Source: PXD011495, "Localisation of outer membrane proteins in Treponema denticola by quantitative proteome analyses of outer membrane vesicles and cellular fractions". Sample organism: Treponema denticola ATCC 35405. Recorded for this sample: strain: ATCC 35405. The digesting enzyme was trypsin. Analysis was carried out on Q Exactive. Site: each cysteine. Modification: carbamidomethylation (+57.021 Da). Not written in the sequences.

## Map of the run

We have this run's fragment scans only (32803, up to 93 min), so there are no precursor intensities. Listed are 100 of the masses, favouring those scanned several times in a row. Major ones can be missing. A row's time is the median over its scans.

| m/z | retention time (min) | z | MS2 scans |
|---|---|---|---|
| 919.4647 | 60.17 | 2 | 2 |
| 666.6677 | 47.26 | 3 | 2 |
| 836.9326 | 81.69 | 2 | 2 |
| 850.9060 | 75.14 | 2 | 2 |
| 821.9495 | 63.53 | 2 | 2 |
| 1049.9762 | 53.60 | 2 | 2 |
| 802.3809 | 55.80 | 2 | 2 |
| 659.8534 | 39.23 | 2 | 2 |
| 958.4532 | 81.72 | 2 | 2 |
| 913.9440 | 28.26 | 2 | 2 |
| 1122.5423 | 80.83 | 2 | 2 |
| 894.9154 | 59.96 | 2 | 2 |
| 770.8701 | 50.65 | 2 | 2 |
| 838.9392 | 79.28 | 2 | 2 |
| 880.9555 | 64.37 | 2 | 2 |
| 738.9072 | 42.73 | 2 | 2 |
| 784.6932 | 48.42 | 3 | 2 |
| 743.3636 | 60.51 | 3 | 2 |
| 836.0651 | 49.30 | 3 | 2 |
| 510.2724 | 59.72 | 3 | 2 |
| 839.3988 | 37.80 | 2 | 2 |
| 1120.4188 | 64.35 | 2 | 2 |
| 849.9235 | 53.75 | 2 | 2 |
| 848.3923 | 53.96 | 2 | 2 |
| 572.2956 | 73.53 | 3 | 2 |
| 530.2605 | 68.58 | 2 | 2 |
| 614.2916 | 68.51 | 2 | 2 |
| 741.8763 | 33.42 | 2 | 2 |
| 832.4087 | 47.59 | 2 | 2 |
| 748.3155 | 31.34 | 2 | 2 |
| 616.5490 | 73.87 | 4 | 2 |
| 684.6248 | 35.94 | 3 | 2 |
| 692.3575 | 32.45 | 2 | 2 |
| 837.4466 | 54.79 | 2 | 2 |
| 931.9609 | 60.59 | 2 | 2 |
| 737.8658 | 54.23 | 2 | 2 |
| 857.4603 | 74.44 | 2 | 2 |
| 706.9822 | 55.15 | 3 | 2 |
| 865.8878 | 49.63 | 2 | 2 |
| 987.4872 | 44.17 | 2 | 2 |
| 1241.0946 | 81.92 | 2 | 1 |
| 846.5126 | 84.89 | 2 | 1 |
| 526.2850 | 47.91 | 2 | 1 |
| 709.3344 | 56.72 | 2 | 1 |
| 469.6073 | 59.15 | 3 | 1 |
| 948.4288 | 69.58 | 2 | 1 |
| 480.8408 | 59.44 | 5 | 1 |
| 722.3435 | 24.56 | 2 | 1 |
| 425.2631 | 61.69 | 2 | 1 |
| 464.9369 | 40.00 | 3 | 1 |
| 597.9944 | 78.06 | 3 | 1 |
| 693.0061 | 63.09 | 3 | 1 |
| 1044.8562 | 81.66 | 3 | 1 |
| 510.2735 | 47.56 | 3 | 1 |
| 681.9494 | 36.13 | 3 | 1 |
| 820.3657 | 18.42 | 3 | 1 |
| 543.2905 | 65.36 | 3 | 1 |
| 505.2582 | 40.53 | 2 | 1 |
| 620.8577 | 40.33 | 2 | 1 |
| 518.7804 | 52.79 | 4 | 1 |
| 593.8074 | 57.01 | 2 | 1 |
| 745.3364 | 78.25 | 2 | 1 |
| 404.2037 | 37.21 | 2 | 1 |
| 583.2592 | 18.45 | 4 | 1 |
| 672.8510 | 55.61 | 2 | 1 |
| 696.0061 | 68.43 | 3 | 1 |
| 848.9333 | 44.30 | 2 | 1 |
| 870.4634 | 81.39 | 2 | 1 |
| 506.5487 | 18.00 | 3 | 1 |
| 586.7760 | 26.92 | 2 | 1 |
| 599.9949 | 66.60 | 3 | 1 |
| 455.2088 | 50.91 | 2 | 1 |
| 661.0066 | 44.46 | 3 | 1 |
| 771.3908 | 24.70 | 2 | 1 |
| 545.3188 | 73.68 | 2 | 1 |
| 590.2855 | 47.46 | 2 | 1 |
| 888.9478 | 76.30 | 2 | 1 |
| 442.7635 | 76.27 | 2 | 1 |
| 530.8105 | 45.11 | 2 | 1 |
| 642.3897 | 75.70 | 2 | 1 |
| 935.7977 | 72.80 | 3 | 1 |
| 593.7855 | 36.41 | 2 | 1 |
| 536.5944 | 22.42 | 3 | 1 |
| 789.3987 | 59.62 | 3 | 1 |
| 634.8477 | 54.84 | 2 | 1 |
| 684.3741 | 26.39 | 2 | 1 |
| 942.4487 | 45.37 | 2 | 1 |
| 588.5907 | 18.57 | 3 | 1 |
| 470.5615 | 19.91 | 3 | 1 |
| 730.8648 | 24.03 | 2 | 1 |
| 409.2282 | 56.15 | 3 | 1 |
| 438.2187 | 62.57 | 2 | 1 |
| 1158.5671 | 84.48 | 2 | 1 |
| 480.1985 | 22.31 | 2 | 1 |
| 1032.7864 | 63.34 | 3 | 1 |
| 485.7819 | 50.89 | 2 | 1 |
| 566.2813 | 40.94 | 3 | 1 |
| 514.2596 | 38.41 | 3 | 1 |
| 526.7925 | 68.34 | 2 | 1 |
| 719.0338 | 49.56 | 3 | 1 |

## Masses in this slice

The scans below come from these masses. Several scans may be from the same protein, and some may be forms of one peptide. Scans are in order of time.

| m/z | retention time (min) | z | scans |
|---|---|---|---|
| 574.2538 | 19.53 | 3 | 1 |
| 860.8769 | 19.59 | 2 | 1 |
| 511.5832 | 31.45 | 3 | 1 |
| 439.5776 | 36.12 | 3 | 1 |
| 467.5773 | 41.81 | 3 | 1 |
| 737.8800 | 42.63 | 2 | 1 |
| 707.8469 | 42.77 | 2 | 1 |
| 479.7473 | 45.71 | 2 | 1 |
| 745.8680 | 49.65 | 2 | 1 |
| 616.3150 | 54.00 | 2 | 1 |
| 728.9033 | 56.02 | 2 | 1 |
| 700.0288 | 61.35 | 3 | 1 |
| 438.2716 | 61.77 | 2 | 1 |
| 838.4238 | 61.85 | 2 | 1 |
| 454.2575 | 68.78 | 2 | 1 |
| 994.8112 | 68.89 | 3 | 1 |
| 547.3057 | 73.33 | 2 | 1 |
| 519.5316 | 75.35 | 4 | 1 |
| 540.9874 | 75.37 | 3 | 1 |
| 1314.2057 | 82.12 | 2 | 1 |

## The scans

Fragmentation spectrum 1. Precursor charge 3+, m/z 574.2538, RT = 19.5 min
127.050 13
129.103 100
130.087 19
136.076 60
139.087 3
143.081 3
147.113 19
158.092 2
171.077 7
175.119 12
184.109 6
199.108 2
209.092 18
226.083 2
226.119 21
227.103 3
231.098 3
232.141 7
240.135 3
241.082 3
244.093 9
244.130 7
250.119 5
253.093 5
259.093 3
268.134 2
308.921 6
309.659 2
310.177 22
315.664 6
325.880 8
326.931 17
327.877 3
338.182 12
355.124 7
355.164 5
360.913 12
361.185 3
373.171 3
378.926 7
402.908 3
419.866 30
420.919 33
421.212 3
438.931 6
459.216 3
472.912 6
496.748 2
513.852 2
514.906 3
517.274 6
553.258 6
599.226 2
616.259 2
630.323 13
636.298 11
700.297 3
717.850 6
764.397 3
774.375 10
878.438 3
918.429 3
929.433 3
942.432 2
Possible sequences:
1) DKEENYNKM(+15.99)NEYK - secure
From: RNA-binding protein KhpB N-terminal domain-containing protein (TDE_2682, Q73J93)
Marked peaks:
y1-18: 129.103
y1-17: 130.087
Imm-Y: 136.076
y1: 147.113
b2-18: 226.119
b2-17: 227.103
b2: 244.130
y4-18^2+: 268.134
y2: 310.177
b3-18: 355.164
b3: 373.171
y3-18: 421.212
y4: 553.258
b5-17: 599.226
b5: 616.259
y5-64: 636.298
y5: 700.297
y6-64: 764.397
y7-64: 878.438
y7: 942.432

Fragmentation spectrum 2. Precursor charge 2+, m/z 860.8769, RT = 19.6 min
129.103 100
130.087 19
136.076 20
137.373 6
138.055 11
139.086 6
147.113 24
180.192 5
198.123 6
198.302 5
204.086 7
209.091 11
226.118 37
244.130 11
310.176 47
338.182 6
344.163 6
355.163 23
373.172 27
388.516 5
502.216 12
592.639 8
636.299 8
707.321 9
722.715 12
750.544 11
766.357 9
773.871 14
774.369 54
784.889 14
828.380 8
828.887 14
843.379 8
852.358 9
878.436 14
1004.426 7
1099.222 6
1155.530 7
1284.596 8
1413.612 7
Same neutral mass as scan 1, in a different charge state and at about the same time. The peaks in common include scan 1's b2, b3, y1 and y2.
Possible sequences:
1) DKEENYNKM(+15.99)NEYK - secure
From: RNA-binding protein KhpB N-terminal domain-containing protein (TDE_2682, Q73J93)
Marked peaks:
y1-18: 129.103
y1-17: 130.087
Imm-Y: 136.076
y1: 147.113
b2-18: 226.118
b2: 244.130
y2: 310.176
b3-18: 355.163
b3: 373.172
b4: 502.216
y5-64: 636.299
p-17^2+: 852.358
y7-64: 878.436
b8-17: 1004.426

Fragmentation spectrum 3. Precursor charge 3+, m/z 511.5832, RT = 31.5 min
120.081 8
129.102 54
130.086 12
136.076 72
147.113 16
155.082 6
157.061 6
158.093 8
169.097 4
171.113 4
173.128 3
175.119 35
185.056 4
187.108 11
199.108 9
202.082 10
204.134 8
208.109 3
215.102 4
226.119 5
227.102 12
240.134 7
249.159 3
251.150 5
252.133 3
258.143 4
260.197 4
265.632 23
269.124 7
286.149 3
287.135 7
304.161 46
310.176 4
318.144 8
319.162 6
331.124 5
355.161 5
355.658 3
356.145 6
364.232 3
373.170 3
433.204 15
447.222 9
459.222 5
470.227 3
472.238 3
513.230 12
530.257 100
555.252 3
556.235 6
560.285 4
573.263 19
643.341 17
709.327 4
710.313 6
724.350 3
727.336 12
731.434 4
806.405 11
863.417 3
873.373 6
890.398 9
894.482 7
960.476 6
Possible sequences:
1) SNEKNPGYLPEER - secure
From: Exodeoxyribonuclease III (xth, Q73LX8)
Marked peaks:
Imm-Y: 136.076
internal-PG: 155.082
y1-17: 158.093
y1: 175.119
b2-17: 185.056
internal-PE-28: 199.108
b2: 202.082
internal-PE: 227.102
internal-EK-18: 240.134
internal-EK: 258.143
y4^2+: 265.632
internal-NPG: 269.124
y2-18: 286.149
b5^2+: 287.135
y2: 304.161
internal-PGY: 318.144
b3: 331.124
b7-17^2+: 355.658
internal-PEE: 356.145
y3: 433.204
b4: 459.222
y4-17: 513.230
y4: 530.257
b5-18: 555.252
b5-17: 556.235
b5: 573.263
y5: 643.341
b7-18: 709.327
b7-17: 710.313
b7: 727.336
y6: 806.405
b8-17: 873.373
b8: 890.398
y8: 960.476

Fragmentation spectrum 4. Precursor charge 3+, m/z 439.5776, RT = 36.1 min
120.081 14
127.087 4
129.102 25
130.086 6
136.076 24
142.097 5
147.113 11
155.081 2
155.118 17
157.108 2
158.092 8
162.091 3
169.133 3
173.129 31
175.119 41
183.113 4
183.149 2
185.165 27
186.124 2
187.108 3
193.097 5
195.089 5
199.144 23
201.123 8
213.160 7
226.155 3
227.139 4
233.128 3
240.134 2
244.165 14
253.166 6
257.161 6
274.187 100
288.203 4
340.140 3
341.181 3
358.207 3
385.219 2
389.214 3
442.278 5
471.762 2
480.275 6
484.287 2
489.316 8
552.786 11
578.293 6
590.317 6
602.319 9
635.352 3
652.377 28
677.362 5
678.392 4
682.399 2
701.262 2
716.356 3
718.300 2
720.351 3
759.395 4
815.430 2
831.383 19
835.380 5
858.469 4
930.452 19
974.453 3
Possible sequences:
1) IVIRDTTEDVR - secure
From: RNA-binding protein KhpB N-terminal domain-containing protein (TDE_2682, Q73J93)
Marked peaks:
y1-18: 157.108
y1-17: 158.092
y1: 175.119
a2: 185.165
b2: 213.160
y2-17: 257.161
y2: 274.187
internal-IRD: 385.219
y3: 389.214
internal-VIRD: 484.287
y9^2+: 552.786
y10^2+: 602.319
y6: 720.351
y7: 835.380
y8-17: 974.453

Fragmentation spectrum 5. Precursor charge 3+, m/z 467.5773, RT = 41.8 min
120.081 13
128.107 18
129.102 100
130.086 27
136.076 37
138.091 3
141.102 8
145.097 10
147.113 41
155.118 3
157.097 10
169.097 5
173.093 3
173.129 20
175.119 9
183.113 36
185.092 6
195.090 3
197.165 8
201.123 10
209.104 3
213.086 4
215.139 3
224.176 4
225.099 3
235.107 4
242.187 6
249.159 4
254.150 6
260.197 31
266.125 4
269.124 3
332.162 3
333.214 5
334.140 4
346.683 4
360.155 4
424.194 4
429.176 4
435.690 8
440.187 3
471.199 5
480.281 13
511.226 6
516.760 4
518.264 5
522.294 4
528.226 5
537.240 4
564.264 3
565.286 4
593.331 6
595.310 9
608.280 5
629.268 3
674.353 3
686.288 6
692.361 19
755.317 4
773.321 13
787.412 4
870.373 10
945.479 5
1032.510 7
Possible sequences:
1) VTAPSGTGHAFDIK - secure
From: RNA-binding protein KhpB N-terminal domain-containing protein (TDE_2682, Q73J93)
Marked peaks:
Imm-F: 120.081
y1-18: 129.102
y1-17: 130.086
y1: 147.113
a2: 173.129
b2-18: 183.113
b2: 201.123
y2-18: 242.187
b3-18: 254.150
y2: 260.197
internal-GHA: 266.125
internal-AFD: 334.140
internal-HAFD: 471.199
y10^2+: 516.760
y4: 522.294
internal-PSGTGH: 537.240
y11^2+: 565.286
y5: 593.331
y7: 787.412
y9: 945.479
y10: 1032.510

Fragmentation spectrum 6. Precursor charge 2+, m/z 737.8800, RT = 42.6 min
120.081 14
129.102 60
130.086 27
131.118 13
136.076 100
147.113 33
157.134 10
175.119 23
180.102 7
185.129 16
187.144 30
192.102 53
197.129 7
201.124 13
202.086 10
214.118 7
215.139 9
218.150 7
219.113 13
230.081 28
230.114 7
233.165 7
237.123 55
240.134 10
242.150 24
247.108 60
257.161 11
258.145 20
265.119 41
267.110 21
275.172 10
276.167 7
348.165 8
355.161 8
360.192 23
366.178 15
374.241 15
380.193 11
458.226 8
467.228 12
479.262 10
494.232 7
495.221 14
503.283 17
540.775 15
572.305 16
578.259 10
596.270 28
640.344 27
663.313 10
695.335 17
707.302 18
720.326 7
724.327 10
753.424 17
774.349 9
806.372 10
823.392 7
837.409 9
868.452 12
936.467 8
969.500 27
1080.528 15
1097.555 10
Possible sequences:
1) YTLQTDIHEVQK - secure
From: RNA-binding protein KhpB N-terminal domain-containing protein (TDE_2682, Q73J93)
Marked peaks:
y1-18: 129.102
y1-17: 130.086
Imm-Y: 136.076
y1: 147.113
internal-TL-28: 187.144
internal-TL-18: 197.129
internal-TL: 215.139
internal-QT: 230.114
a2: 237.123
internal-LQ: 242.150
b2-18: 247.108
y2-18: 257.161
y2-17: 258.145
b2: 265.119
internal-HE: 267.110
y2: 275.172
b3-18: 360.192
internal-DIH: 366.178
y3: 374.241
internal-IHE: 380.193
internal-LQTD: 458.226
internal-TDIH: 467.228
internal-IHEV: 479.262
internal-HEVQ: 494.232
internal-DIHE: 495.221
y4: 503.283
y9-17^2+: 540.775
y5: 640.344
y6: 753.424
y7: 868.452
y8: 969.500
y9-17: 1080.528
y9: 1097.555

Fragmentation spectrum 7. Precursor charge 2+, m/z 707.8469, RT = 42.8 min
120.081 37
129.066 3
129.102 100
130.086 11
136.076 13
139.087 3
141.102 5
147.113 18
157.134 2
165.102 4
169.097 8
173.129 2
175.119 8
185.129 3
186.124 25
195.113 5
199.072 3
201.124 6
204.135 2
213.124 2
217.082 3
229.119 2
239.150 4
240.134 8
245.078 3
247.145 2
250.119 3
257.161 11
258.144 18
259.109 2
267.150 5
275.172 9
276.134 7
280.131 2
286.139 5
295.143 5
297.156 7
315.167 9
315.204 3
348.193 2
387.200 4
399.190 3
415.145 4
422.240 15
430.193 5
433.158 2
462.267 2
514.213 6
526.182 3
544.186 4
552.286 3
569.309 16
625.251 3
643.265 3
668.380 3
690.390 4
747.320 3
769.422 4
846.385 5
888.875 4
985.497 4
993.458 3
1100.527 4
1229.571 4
Possible sequences:
1) GKEDSETVFFQK - secure
From: HD/PDEase domain-containing protein (TDE_1407, Q73MV0)
Marked peaks:
Imm-F: 120.081
y1-18: 129.102
y1-17: 130.086
y1: 147.113
b2-17: 169.097
internal-TV-28: 173.129
b2: 186.124
internal-SE-18: 199.072
internal-TV: 201.124
internal-SE: 217.082
internal-ED: 245.078
internal-VF: 247.145
y2-18: 257.161
y2-17: 258.144
internal-FF-28: 267.150
y2: 275.172
internal-FQ: 276.134
internal-FF: 295.143
b3-18: 297.156
b3: 315.167
internal-TVF: 348.193
y3: 422.240
b4: 430.193
internal-DSET: 433.158
y4-17: 552.286
y4: 569.309
y5: 668.380
b7: 747.320
y6: 769.422
b8: 846.385
y8: 985.497
b9: 993.458
y9: 1100.527
y10: 1229.571

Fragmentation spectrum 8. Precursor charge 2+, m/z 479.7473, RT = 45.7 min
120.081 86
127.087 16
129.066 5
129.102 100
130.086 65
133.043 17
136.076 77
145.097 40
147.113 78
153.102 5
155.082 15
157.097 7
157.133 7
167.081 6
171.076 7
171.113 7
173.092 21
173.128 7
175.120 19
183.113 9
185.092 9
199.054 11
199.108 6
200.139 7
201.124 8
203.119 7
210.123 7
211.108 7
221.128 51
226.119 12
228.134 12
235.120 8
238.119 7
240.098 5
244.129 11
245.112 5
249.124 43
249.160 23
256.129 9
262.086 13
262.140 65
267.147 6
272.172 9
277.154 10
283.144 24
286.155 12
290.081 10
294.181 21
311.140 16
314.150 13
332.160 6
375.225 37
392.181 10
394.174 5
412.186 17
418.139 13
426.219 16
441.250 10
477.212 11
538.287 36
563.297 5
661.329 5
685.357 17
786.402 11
Possible sequences:
1) ATTFYLDK - secure
From: RNA-binding protein KhpB N-terminal domain-containing protein (TDE_2682, Q73J93)
Marked peaks:
Imm-F: 120.081
y1-18: 129.102
y1-17: 130.086
Imm-Y: 136.076
a2: 145.097
y1: 147.113
b2-18: 155.082
b2: 173.092
internal-TF-28: 221.128
y2-18: 244.129
y2-17: 245.112
internal-TF: 249.124
internal-YL-28: 249.160
b3-18: 256.129
y2: 262.140
internal-YL: 277.154
internal-FY-28: 283.144
internal-FY: 311.140
y3: 375.225
internal-YLD: 392.181
internal-TFY-18: 394.174
internal-TFY: 412.186
y4: 538.287
y5: 685.357
y6: 786.402

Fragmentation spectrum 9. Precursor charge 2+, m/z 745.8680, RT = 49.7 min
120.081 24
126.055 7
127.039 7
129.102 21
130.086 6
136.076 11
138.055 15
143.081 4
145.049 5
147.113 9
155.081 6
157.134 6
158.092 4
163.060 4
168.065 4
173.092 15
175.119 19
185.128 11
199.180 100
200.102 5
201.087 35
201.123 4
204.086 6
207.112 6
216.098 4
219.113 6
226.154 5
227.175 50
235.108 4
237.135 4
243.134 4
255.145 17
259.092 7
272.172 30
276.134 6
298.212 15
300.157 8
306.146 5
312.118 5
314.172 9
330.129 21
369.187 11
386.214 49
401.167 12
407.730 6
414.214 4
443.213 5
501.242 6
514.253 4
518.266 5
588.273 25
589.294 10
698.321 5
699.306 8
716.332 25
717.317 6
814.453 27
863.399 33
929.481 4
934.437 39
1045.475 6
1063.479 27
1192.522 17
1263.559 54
Possible sequences:
1) IIAEEAFQSDNPR picked at isotope +1 - secure
From: HD/PDEase domain-containing protein (TDE_1407, Q73MV0)
Marked peaks:
Imm-F: 120.081
internal-IA-28: 157.134
y1-17: 158.092
internal-AE-28: 173.092
y1: 175.119
internal-IA: 185.128
a2: 199.180
internal-AE: 201.087
internal-QS: 216.098
internal-AF: 219.113
b2: 227.175
y2-17: 255.145
internal-EE: 259.092
y2: 272.172
internal-FQ: 276.134
b3: 298.212
internal-AEE-18: 312.118
internal-IAE: 314.172
internal-AEE: 330.129
y3-17: 369.187
y3: 386.214
internal-AEEA: 401.167
internal-IAEE: 443.213
y4: 501.242
y5: 588.273
y6-18: 698.321
y6-17: 699.306
y6: 716.332
y7: 863.399
y8: 934.437
y9-18: 1045.475
y9: 1063.479
y10: 1192.522
y11: 1263.559

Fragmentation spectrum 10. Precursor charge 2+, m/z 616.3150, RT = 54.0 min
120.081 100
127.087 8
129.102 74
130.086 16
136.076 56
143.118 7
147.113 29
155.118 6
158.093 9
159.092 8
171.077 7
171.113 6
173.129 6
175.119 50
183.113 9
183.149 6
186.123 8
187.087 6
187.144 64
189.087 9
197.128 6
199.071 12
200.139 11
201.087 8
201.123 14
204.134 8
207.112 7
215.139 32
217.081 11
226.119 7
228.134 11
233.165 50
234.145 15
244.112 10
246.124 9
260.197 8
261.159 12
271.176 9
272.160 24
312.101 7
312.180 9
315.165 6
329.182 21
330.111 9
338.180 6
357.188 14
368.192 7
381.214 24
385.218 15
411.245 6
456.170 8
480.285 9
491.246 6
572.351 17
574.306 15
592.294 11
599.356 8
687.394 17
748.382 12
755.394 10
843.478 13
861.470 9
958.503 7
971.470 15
Possible sequences:
1) IFSESSTVFSK - secure
From: HD/PDEase domain-containing protein (TDE_1407, Q73MV0)
Marked peaks:
Imm-F: 120.081
y1-18: 129.102
y1-17: 130.086
y1: 147.113
a2: 233.165
y2: 234.145
b2: 261.159
y3: 381.214
y4: 480.285
y7: 755.394
y9: 971.470
Probable second peptide in the scan: TLGVIGVTGTEGK, charge 2, m/z 616.35; its peaks: y2 204.134, b2 215.139, b3 272.160, y5 491.246, y6 592.294, y8 748.382, y9 861.470

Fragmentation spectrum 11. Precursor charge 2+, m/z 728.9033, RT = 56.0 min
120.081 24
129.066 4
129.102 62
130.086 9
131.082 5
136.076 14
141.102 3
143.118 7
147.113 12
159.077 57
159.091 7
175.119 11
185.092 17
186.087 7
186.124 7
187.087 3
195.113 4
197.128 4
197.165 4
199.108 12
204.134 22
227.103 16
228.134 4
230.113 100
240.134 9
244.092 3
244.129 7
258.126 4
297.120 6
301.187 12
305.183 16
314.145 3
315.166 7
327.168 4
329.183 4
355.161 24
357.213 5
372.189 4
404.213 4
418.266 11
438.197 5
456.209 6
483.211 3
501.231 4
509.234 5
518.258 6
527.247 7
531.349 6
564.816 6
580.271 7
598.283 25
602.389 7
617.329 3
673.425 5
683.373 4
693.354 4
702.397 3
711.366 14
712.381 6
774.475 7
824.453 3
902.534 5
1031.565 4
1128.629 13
Possible sequences:
1) TGAVPEQTAAIITGK - secure
From: HD/PDEase domain-containing protein (TDE_1407, Q73MV0)
Marked peaks:
internal-GA: 129.066
y1-18: 129.102
y1-17: 130.086
a2: 131.082
y1: 147.113
b2: 159.077
y2-18: 186.124
internal-VP: 197.128
internal-PE-28: 199.108
y2: 204.134
internal-PE: 227.103
internal-GAV: 228.134
b3: 230.113
internal-TAA: 244.129
a4: 301.187
y3: 305.183
b4: 329.183
internal-PEQ: 355.161
internal-TAAI: 357.213
internal-QTAA: 372.189
y4: 418.266
internal-PEQT: 456.209
internal-PEQTA: 527.247
y5: 531.349
y11^2+: 564.816
internal-PEQTAA: 598.283
y6: 602.389
y7: 673.425
y8: 774.475
y9: 902.534
y10: 1031.565
y11: 1128.629

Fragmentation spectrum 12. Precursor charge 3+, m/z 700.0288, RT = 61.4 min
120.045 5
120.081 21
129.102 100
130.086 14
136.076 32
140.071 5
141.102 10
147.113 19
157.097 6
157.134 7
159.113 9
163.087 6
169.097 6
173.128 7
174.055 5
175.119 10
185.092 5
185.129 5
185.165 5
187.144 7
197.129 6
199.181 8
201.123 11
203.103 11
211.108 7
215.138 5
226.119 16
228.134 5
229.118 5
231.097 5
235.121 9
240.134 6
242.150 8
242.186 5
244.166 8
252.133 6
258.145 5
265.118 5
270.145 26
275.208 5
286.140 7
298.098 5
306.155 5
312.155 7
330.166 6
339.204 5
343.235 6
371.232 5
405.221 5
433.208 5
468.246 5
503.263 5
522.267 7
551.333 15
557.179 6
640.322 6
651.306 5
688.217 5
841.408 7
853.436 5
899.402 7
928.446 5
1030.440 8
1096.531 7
Possible sequences:
1) IKESIILDGVMGSDHCPVK - probable
From: Exodeoxyribonuclease III (xth, Q73LX8)
Marked peaks:
y1-18: 129.102
y1-17: 130.086
y1: 147.113
b2: 242.186
y4^2+: 252.133
y5-17^2+: 312.155
y3: 343.235
b3: 371.232
y4: 503.263
y5: 640.322
y8: 899.402
y9: 1030.440

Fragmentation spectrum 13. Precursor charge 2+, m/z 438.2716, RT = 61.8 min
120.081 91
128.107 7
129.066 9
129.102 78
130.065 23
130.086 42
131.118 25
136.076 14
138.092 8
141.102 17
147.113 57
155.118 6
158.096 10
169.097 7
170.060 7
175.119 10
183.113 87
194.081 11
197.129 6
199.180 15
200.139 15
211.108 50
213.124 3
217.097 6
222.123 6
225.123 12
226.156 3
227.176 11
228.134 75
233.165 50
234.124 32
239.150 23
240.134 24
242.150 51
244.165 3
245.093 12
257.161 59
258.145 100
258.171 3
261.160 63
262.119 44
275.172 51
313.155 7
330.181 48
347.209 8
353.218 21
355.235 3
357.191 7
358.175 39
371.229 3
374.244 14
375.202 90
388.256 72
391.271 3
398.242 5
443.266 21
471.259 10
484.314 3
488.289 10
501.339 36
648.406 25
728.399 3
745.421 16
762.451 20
Possible sequences:
1) LNFLLQK - secure
From: RNA-binding protein KhpB N-terminal domain-containing protein (TDE_2682, Q73J93)
Marked peaks:
Imm-F: 120.081
y1-18: 129.102
y1-17: 130.086
y1: 147.113
internal-LL-28: 199.180
a2: 200.139
b2-17: 211.108
internal-LL: 227.176
b2: 228.134
internal-FL-28: 233.165
internal-NF-28: 234.124
internal-LQ: 242.150
y2-18: 257.161
y2-17: 258.145
internal-FL: 261.160
internal-NF: 262.119
y2: 275.172
a3: 347.209
internal-LLQ: 355.235
b3-18: 357.191
b3-17: 358.175
y3-17: 371.229
internal-FLL: 374.244
b3: 375.202
y3: 388.256
b4-17: 471.259
y4-17: 484.314
b4: 488.289
y4: 501.339
y5: 648.406
y6-17: 745.421
y6: 762.451

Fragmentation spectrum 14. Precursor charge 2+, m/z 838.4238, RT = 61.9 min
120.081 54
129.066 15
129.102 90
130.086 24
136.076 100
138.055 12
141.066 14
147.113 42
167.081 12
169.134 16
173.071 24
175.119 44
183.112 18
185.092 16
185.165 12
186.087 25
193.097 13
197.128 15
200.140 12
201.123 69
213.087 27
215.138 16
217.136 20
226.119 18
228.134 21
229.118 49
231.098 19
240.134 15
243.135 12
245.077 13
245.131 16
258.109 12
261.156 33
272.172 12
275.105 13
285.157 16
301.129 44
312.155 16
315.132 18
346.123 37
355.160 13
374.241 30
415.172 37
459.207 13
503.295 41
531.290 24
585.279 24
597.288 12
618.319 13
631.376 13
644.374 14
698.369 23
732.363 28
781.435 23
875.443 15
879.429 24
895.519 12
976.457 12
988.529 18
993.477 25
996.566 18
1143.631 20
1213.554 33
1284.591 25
Possible sequences:
1) VETEDIIEDGTVINK picked at isotope +1 - secure
From: RNA-binding protein KhpB N-terminal domain-containing protein (TDE_2682, Q73J93)
Marked peaks:
y1-18: 129.102
y1-17: 130.086
y1: 147.113
a2: 201.123
b2: 229.118
y2: 261.156
b3-18: 312.155
internal-TED: 346.123
y3: 374.241
b4: 459.207
y6: 631.376
y8: 875.443
y9: 988.529

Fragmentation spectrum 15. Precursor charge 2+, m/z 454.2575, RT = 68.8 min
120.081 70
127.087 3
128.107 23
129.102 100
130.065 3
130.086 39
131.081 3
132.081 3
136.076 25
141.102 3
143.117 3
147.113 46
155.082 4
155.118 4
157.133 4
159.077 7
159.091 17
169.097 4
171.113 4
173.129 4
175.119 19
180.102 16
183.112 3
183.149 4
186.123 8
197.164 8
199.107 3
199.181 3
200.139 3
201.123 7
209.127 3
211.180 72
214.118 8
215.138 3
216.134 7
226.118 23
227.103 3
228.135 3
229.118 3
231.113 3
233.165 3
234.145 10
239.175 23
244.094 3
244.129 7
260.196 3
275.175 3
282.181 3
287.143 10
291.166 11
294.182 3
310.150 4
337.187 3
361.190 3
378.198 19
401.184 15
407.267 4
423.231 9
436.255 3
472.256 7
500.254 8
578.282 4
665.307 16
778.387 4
Possible sequences: unknown

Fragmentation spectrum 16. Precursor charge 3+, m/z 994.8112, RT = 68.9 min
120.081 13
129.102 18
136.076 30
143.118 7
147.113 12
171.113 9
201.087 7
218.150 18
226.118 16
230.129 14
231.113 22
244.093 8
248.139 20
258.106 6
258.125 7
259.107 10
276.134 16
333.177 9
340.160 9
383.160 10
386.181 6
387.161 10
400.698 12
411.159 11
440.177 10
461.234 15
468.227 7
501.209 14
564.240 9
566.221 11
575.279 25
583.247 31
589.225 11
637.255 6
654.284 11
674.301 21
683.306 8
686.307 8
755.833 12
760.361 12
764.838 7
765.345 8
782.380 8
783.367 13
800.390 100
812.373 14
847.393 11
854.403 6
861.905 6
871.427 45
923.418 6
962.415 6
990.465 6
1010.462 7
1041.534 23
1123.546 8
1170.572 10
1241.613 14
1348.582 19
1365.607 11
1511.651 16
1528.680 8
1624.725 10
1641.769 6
Possible sequences:
1) QFQDSPVYREDYLVAEGIAPQNGADAK picked at isotope +1 - secure
From: RNA-binding protein KhpB N-terminal domain-containing protein (TDE_2682, Q73J93)
Marked peaks:
Imm-F: 120.081
y1-18: 129.102
Imm-Y: 136.076
internal-VA-28: 143.118
y1: 147.113
internal-VA: 171.113
internal-AE: 201.087
y2: 218.150
internal-PQ: 226.118
internal-QD: 244.093
a2: 248.139
internal-AEG: 258.106
b2-18: 258.125
b2-17: 259.107
b2: 276.134
y3: 333.177
internal-PQN: 340.160
b3-18: 386.181
y8^2+: 400.698
y5: 461.234
b4-18: 501.209
internal-YRED: 564.240
y6: 575.279
internal-PQNGAD: 583.247
b5-17: 589.225
b11-18^2+: 674.301
b11^2+: 683.306
y7-17: 686.307
b12-18^2+: 755.833
internal-PVYRED: 760.361
b12^2+: 764.838
b12^2+ 13C: 765.345
y8-18: 782.380
y8-17: 783.367
y8: 800.390
b13-18^2+: 812.373
y9-17: 854.403
b14-18^2+: 861.905
y9: 871.427
b17-18^2+: 990.465
y11: 1041.534
y12: 1170.572
y13: 1241.613
b11-17: 1348.582
b11: 1365.607
b12-17: 1511.651
b12: 1528.680
b13-17: 1624.725
b13: 1641.769

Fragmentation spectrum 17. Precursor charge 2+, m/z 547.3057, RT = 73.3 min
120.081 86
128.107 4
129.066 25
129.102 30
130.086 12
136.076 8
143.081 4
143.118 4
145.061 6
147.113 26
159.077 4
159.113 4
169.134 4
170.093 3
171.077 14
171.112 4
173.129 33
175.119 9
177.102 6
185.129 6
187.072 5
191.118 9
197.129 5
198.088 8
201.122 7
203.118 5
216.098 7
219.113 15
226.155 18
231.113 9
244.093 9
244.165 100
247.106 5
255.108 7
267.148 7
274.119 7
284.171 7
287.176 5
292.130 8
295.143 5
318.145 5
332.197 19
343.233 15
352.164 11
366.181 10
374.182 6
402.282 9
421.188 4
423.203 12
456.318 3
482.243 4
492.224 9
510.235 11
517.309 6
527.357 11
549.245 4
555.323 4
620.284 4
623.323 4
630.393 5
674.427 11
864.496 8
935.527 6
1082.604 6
Possible sequences:
1) GASGFFAIVPK - secure
From: RNA-binding protein KhpB N-terminal domain-containing protein (TDE_2682, Q73J93)
Marked peaks:
Imm-F: 120.081
b2: 129.066
y1-18: 129.102
y1-17: 130.086
internal-SG: 145.061
y1: 147.113
internal-AS: 159.077
internal-VP-28: 169.134
internal-AI: 185.129
internal-FA-28: 191.118
internal-VP: 197.129
b3-18: 198.088
b3: 216.098
internal-FA: 219.113
y2-18: 226.155
y2: 244.165
b4-18: 255.108
internal-FF-28: 267.148
internal-SGF-18: 274.119
internal-SGF: 292.130
internal-FF: 295.143
internal-FAI: 332.197
y3: 343.233
internal-GFF: 352.164
internal-FFA: 366.181
internal-GFFA: 423.203
y4: 456.318
y5: 527.357
b6-18: 549.245
b7-18: 620.284
y6: 674.427

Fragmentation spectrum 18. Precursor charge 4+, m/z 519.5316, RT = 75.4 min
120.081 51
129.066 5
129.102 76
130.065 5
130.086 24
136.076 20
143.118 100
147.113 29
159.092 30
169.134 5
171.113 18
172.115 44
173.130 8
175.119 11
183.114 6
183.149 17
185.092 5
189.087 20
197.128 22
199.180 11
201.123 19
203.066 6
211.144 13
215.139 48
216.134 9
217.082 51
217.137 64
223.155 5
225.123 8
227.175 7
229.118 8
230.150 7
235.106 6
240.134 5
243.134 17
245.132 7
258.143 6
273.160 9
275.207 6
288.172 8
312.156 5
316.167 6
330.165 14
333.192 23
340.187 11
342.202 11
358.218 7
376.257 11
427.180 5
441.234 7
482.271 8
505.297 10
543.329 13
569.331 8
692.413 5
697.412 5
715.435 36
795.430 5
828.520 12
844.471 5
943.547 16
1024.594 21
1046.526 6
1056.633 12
Possible sequences:
1) MIELSDFSKPIRDPIWK - probable
From: HD/PDEase domain-containing protein (TDE_1407, Q73MV0)
Marked peaks:
Imm-F: 120.081
y1-18: 129.102
y1-17: 130.086
y1: 147.113
Imm-W: 159.092
a2: 217.137
b2: 245.132
internal-ELS-18: 312.156
y2-17: 316.167
internal-ELS: 330.165
y2: 333.192
y8^3+: 342.202
internal-PIRD: 482.271
y4: 543.329
internal-PIRDPI: 692.413
y8: 1024.594

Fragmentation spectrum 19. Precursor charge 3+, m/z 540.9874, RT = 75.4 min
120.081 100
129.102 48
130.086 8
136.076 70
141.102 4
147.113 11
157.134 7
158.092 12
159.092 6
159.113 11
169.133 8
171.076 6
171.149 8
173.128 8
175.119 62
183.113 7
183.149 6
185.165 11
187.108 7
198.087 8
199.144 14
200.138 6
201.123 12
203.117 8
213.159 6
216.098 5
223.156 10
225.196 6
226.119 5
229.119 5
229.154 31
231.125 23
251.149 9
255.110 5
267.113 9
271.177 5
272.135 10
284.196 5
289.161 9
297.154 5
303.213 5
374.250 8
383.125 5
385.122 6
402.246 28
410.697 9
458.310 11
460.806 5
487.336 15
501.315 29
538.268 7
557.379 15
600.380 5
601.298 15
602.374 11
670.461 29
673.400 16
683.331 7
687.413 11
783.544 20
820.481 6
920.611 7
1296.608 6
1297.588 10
Possible sequences:
1) QSVVGTEHLLVALVR - secure
From: ATPase, AAA family (TDE_2036, Q73L29)
Marked peaks:
y1-17: 158.092
y1: 175.119
b2-18: 198.087
b2: 216.098
internal-LVA: 284.196
b3-18: 297.154
b8-18^2+: 410.697
y4: 458.310
y8^2+: 460.806
y5: 557.379
y6: 670.461
b7-18: 683.331
y7: 783.544
y8: 920.611

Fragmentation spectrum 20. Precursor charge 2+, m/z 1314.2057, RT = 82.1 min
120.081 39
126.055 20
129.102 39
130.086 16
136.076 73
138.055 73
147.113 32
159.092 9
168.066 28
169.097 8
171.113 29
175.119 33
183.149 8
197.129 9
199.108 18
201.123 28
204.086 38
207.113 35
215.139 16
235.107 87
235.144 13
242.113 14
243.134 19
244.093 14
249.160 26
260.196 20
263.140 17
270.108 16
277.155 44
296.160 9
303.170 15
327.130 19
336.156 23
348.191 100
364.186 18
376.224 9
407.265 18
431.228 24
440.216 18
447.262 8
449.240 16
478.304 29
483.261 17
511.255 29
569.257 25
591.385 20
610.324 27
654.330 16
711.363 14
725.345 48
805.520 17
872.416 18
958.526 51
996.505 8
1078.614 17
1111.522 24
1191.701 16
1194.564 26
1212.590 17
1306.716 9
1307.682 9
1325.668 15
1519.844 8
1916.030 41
Possible sequences:
1) AYLYVTPPTTGGVDLSADTIIAFLK picked at isotope +1 - secure
From: RNA-binding protein KhpB N-terminal domain-containing protein (TDE_2682, Q73J93)
Marked peaks:
Imm-F: 120.081
y1-18: 129.102
y1-17: 130.086
Imm-Y: 136.076
y1: 147.113
internal-TP-28: 171.113
internal-TI-18: 197.129
internal-TP: 199.108
internal-VT: 201.123
a2: 207.113
internal-TI: 215.139
b2: 235.107
internal-YV-28: 235.144
internal-YL-28: 249.160
y2: 260.196
internal-YV: 263.140
internal-YL: 277.155
internal-TPP: 296.160
b3: 348.191
internal-YVT: 364.186
internal-LYV: 376.224
y3: 407.265
internal-YLY: 440.216
y4: 478.304
a4: 483.261
b4: 511.255
y5: 591.385
b5: 610.324
b6: 711.363
y7: 805.520
y19^2+: 958.526
y10: 1078.614
y11: 1191.701
y12: 1306.716
y15: 1519.844
y19: 1916.030

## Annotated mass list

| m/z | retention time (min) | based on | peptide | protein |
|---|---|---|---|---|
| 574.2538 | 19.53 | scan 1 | DKEENYNKM(+15.99)NEYK | RNA-binding protein KhpB N-terminal domain-containing protein (Q73J93) |
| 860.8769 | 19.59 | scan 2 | DKEENYNKM(+15.99)NEYK | RNA-binding protein KhpB N-terminal domain-containing protein (Q73J93) |
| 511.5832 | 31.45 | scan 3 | SNEKNPGYLPEER | xth |
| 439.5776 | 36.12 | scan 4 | IVIRDTTEDVR | RNA-binding protein KhpB N-terminal domain-containing protein (Q73J93) |
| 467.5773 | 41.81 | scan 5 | VTAPSGTGHAFDIK | RNA-binding protein KhpB N-terminal domain-containing protein (Q73J93) |
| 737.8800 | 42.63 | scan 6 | YTLQTDIHEVQK | RNA-binding protein KhpB N-terminal domain-containing protein (Q73J93) |
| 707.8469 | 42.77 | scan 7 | GKEDSETVFFQK | HD/PDEase domain-containing protein (Q73MV0) |
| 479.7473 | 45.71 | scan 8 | ATTFYLDK | RNA-binding protein KhpB N-terminal domain-containing protein (Q73J93) |
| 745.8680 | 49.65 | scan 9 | IIAEEAFQSDNPR picked at isotope +1 | HD/PDEase domain-containing protein (Q73MV0) |
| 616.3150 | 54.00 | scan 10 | IFSESSTVFSK | HD/PDEase domain-containing protein (Q73MV0) |
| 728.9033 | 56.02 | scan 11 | TGAVPEQTAAIITGK | HD/PDEase domain-containing protein (Q73MV0) |
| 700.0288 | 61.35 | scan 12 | IKESIILDGVMGSDHCPVK | xth |
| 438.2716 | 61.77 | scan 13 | LNFLLQK | RNA-binding protein KhpB N-terminal domain-containing protein (Q73J93) |
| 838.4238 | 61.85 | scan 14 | VETEDIIEDGTVINK picked at isotope +1 | RNA-binding protein KhpB N-terminal domain-containing protein (Q73J93) |
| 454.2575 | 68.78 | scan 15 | no label | - |
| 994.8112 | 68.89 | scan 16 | QFQDSPVYREDYLVAEGIAPQNGADAK picked at isotope +1 | RNA-binding protein KhpB N-terminal domain-containing protein (Q73J93) |
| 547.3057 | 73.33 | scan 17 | GASGFFAIVPK | RNA-binding protein KhpB N-terminal domain-containing protein (Q73J93) |
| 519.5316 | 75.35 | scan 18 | MIELSDFSKPIRDPIWK | HD/PDEase domain-containing protein (Q73MV0) |
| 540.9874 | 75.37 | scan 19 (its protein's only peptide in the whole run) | QSVVGTEHLLVALVR | ATPase, AAA family (Q73L29) (rests on one peptide) |
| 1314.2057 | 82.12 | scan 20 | AYLYVTPPTTGGVDLSADTIIAFLK picked at isotope +1 | RNA-binding protein KhpB N-terminal domain-containing protein (Q73J93) |

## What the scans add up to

- Scans 1, 2, 4, 5, 6, 8, 13, 14, 16, 17 and 20: 10 peptides of RNA-binding protein KhpB N-terminal domain-containing protein (TDE_2682, Q73J93). These scans cover residues 57-67, 90-104, 121-134, 191-215, 230-256, 517-523, 554-578, 608-618 and 623-630 of its 656 residues.
- Scans 3 and 12: 2 peptides of Exodeoxyribonuclease III (xth, Q73LX8). These scans cover residues 167-179 and 235-253 of its 256 residues.
- Scans 7, 9, 10, 11 and 18: 5 peptides of HD/PDEase domain-containing protein (TDE_1407, Q73MV0). These scans cover residues 1-17, 138-164, 298-310 and 366-376 of its 412 residues.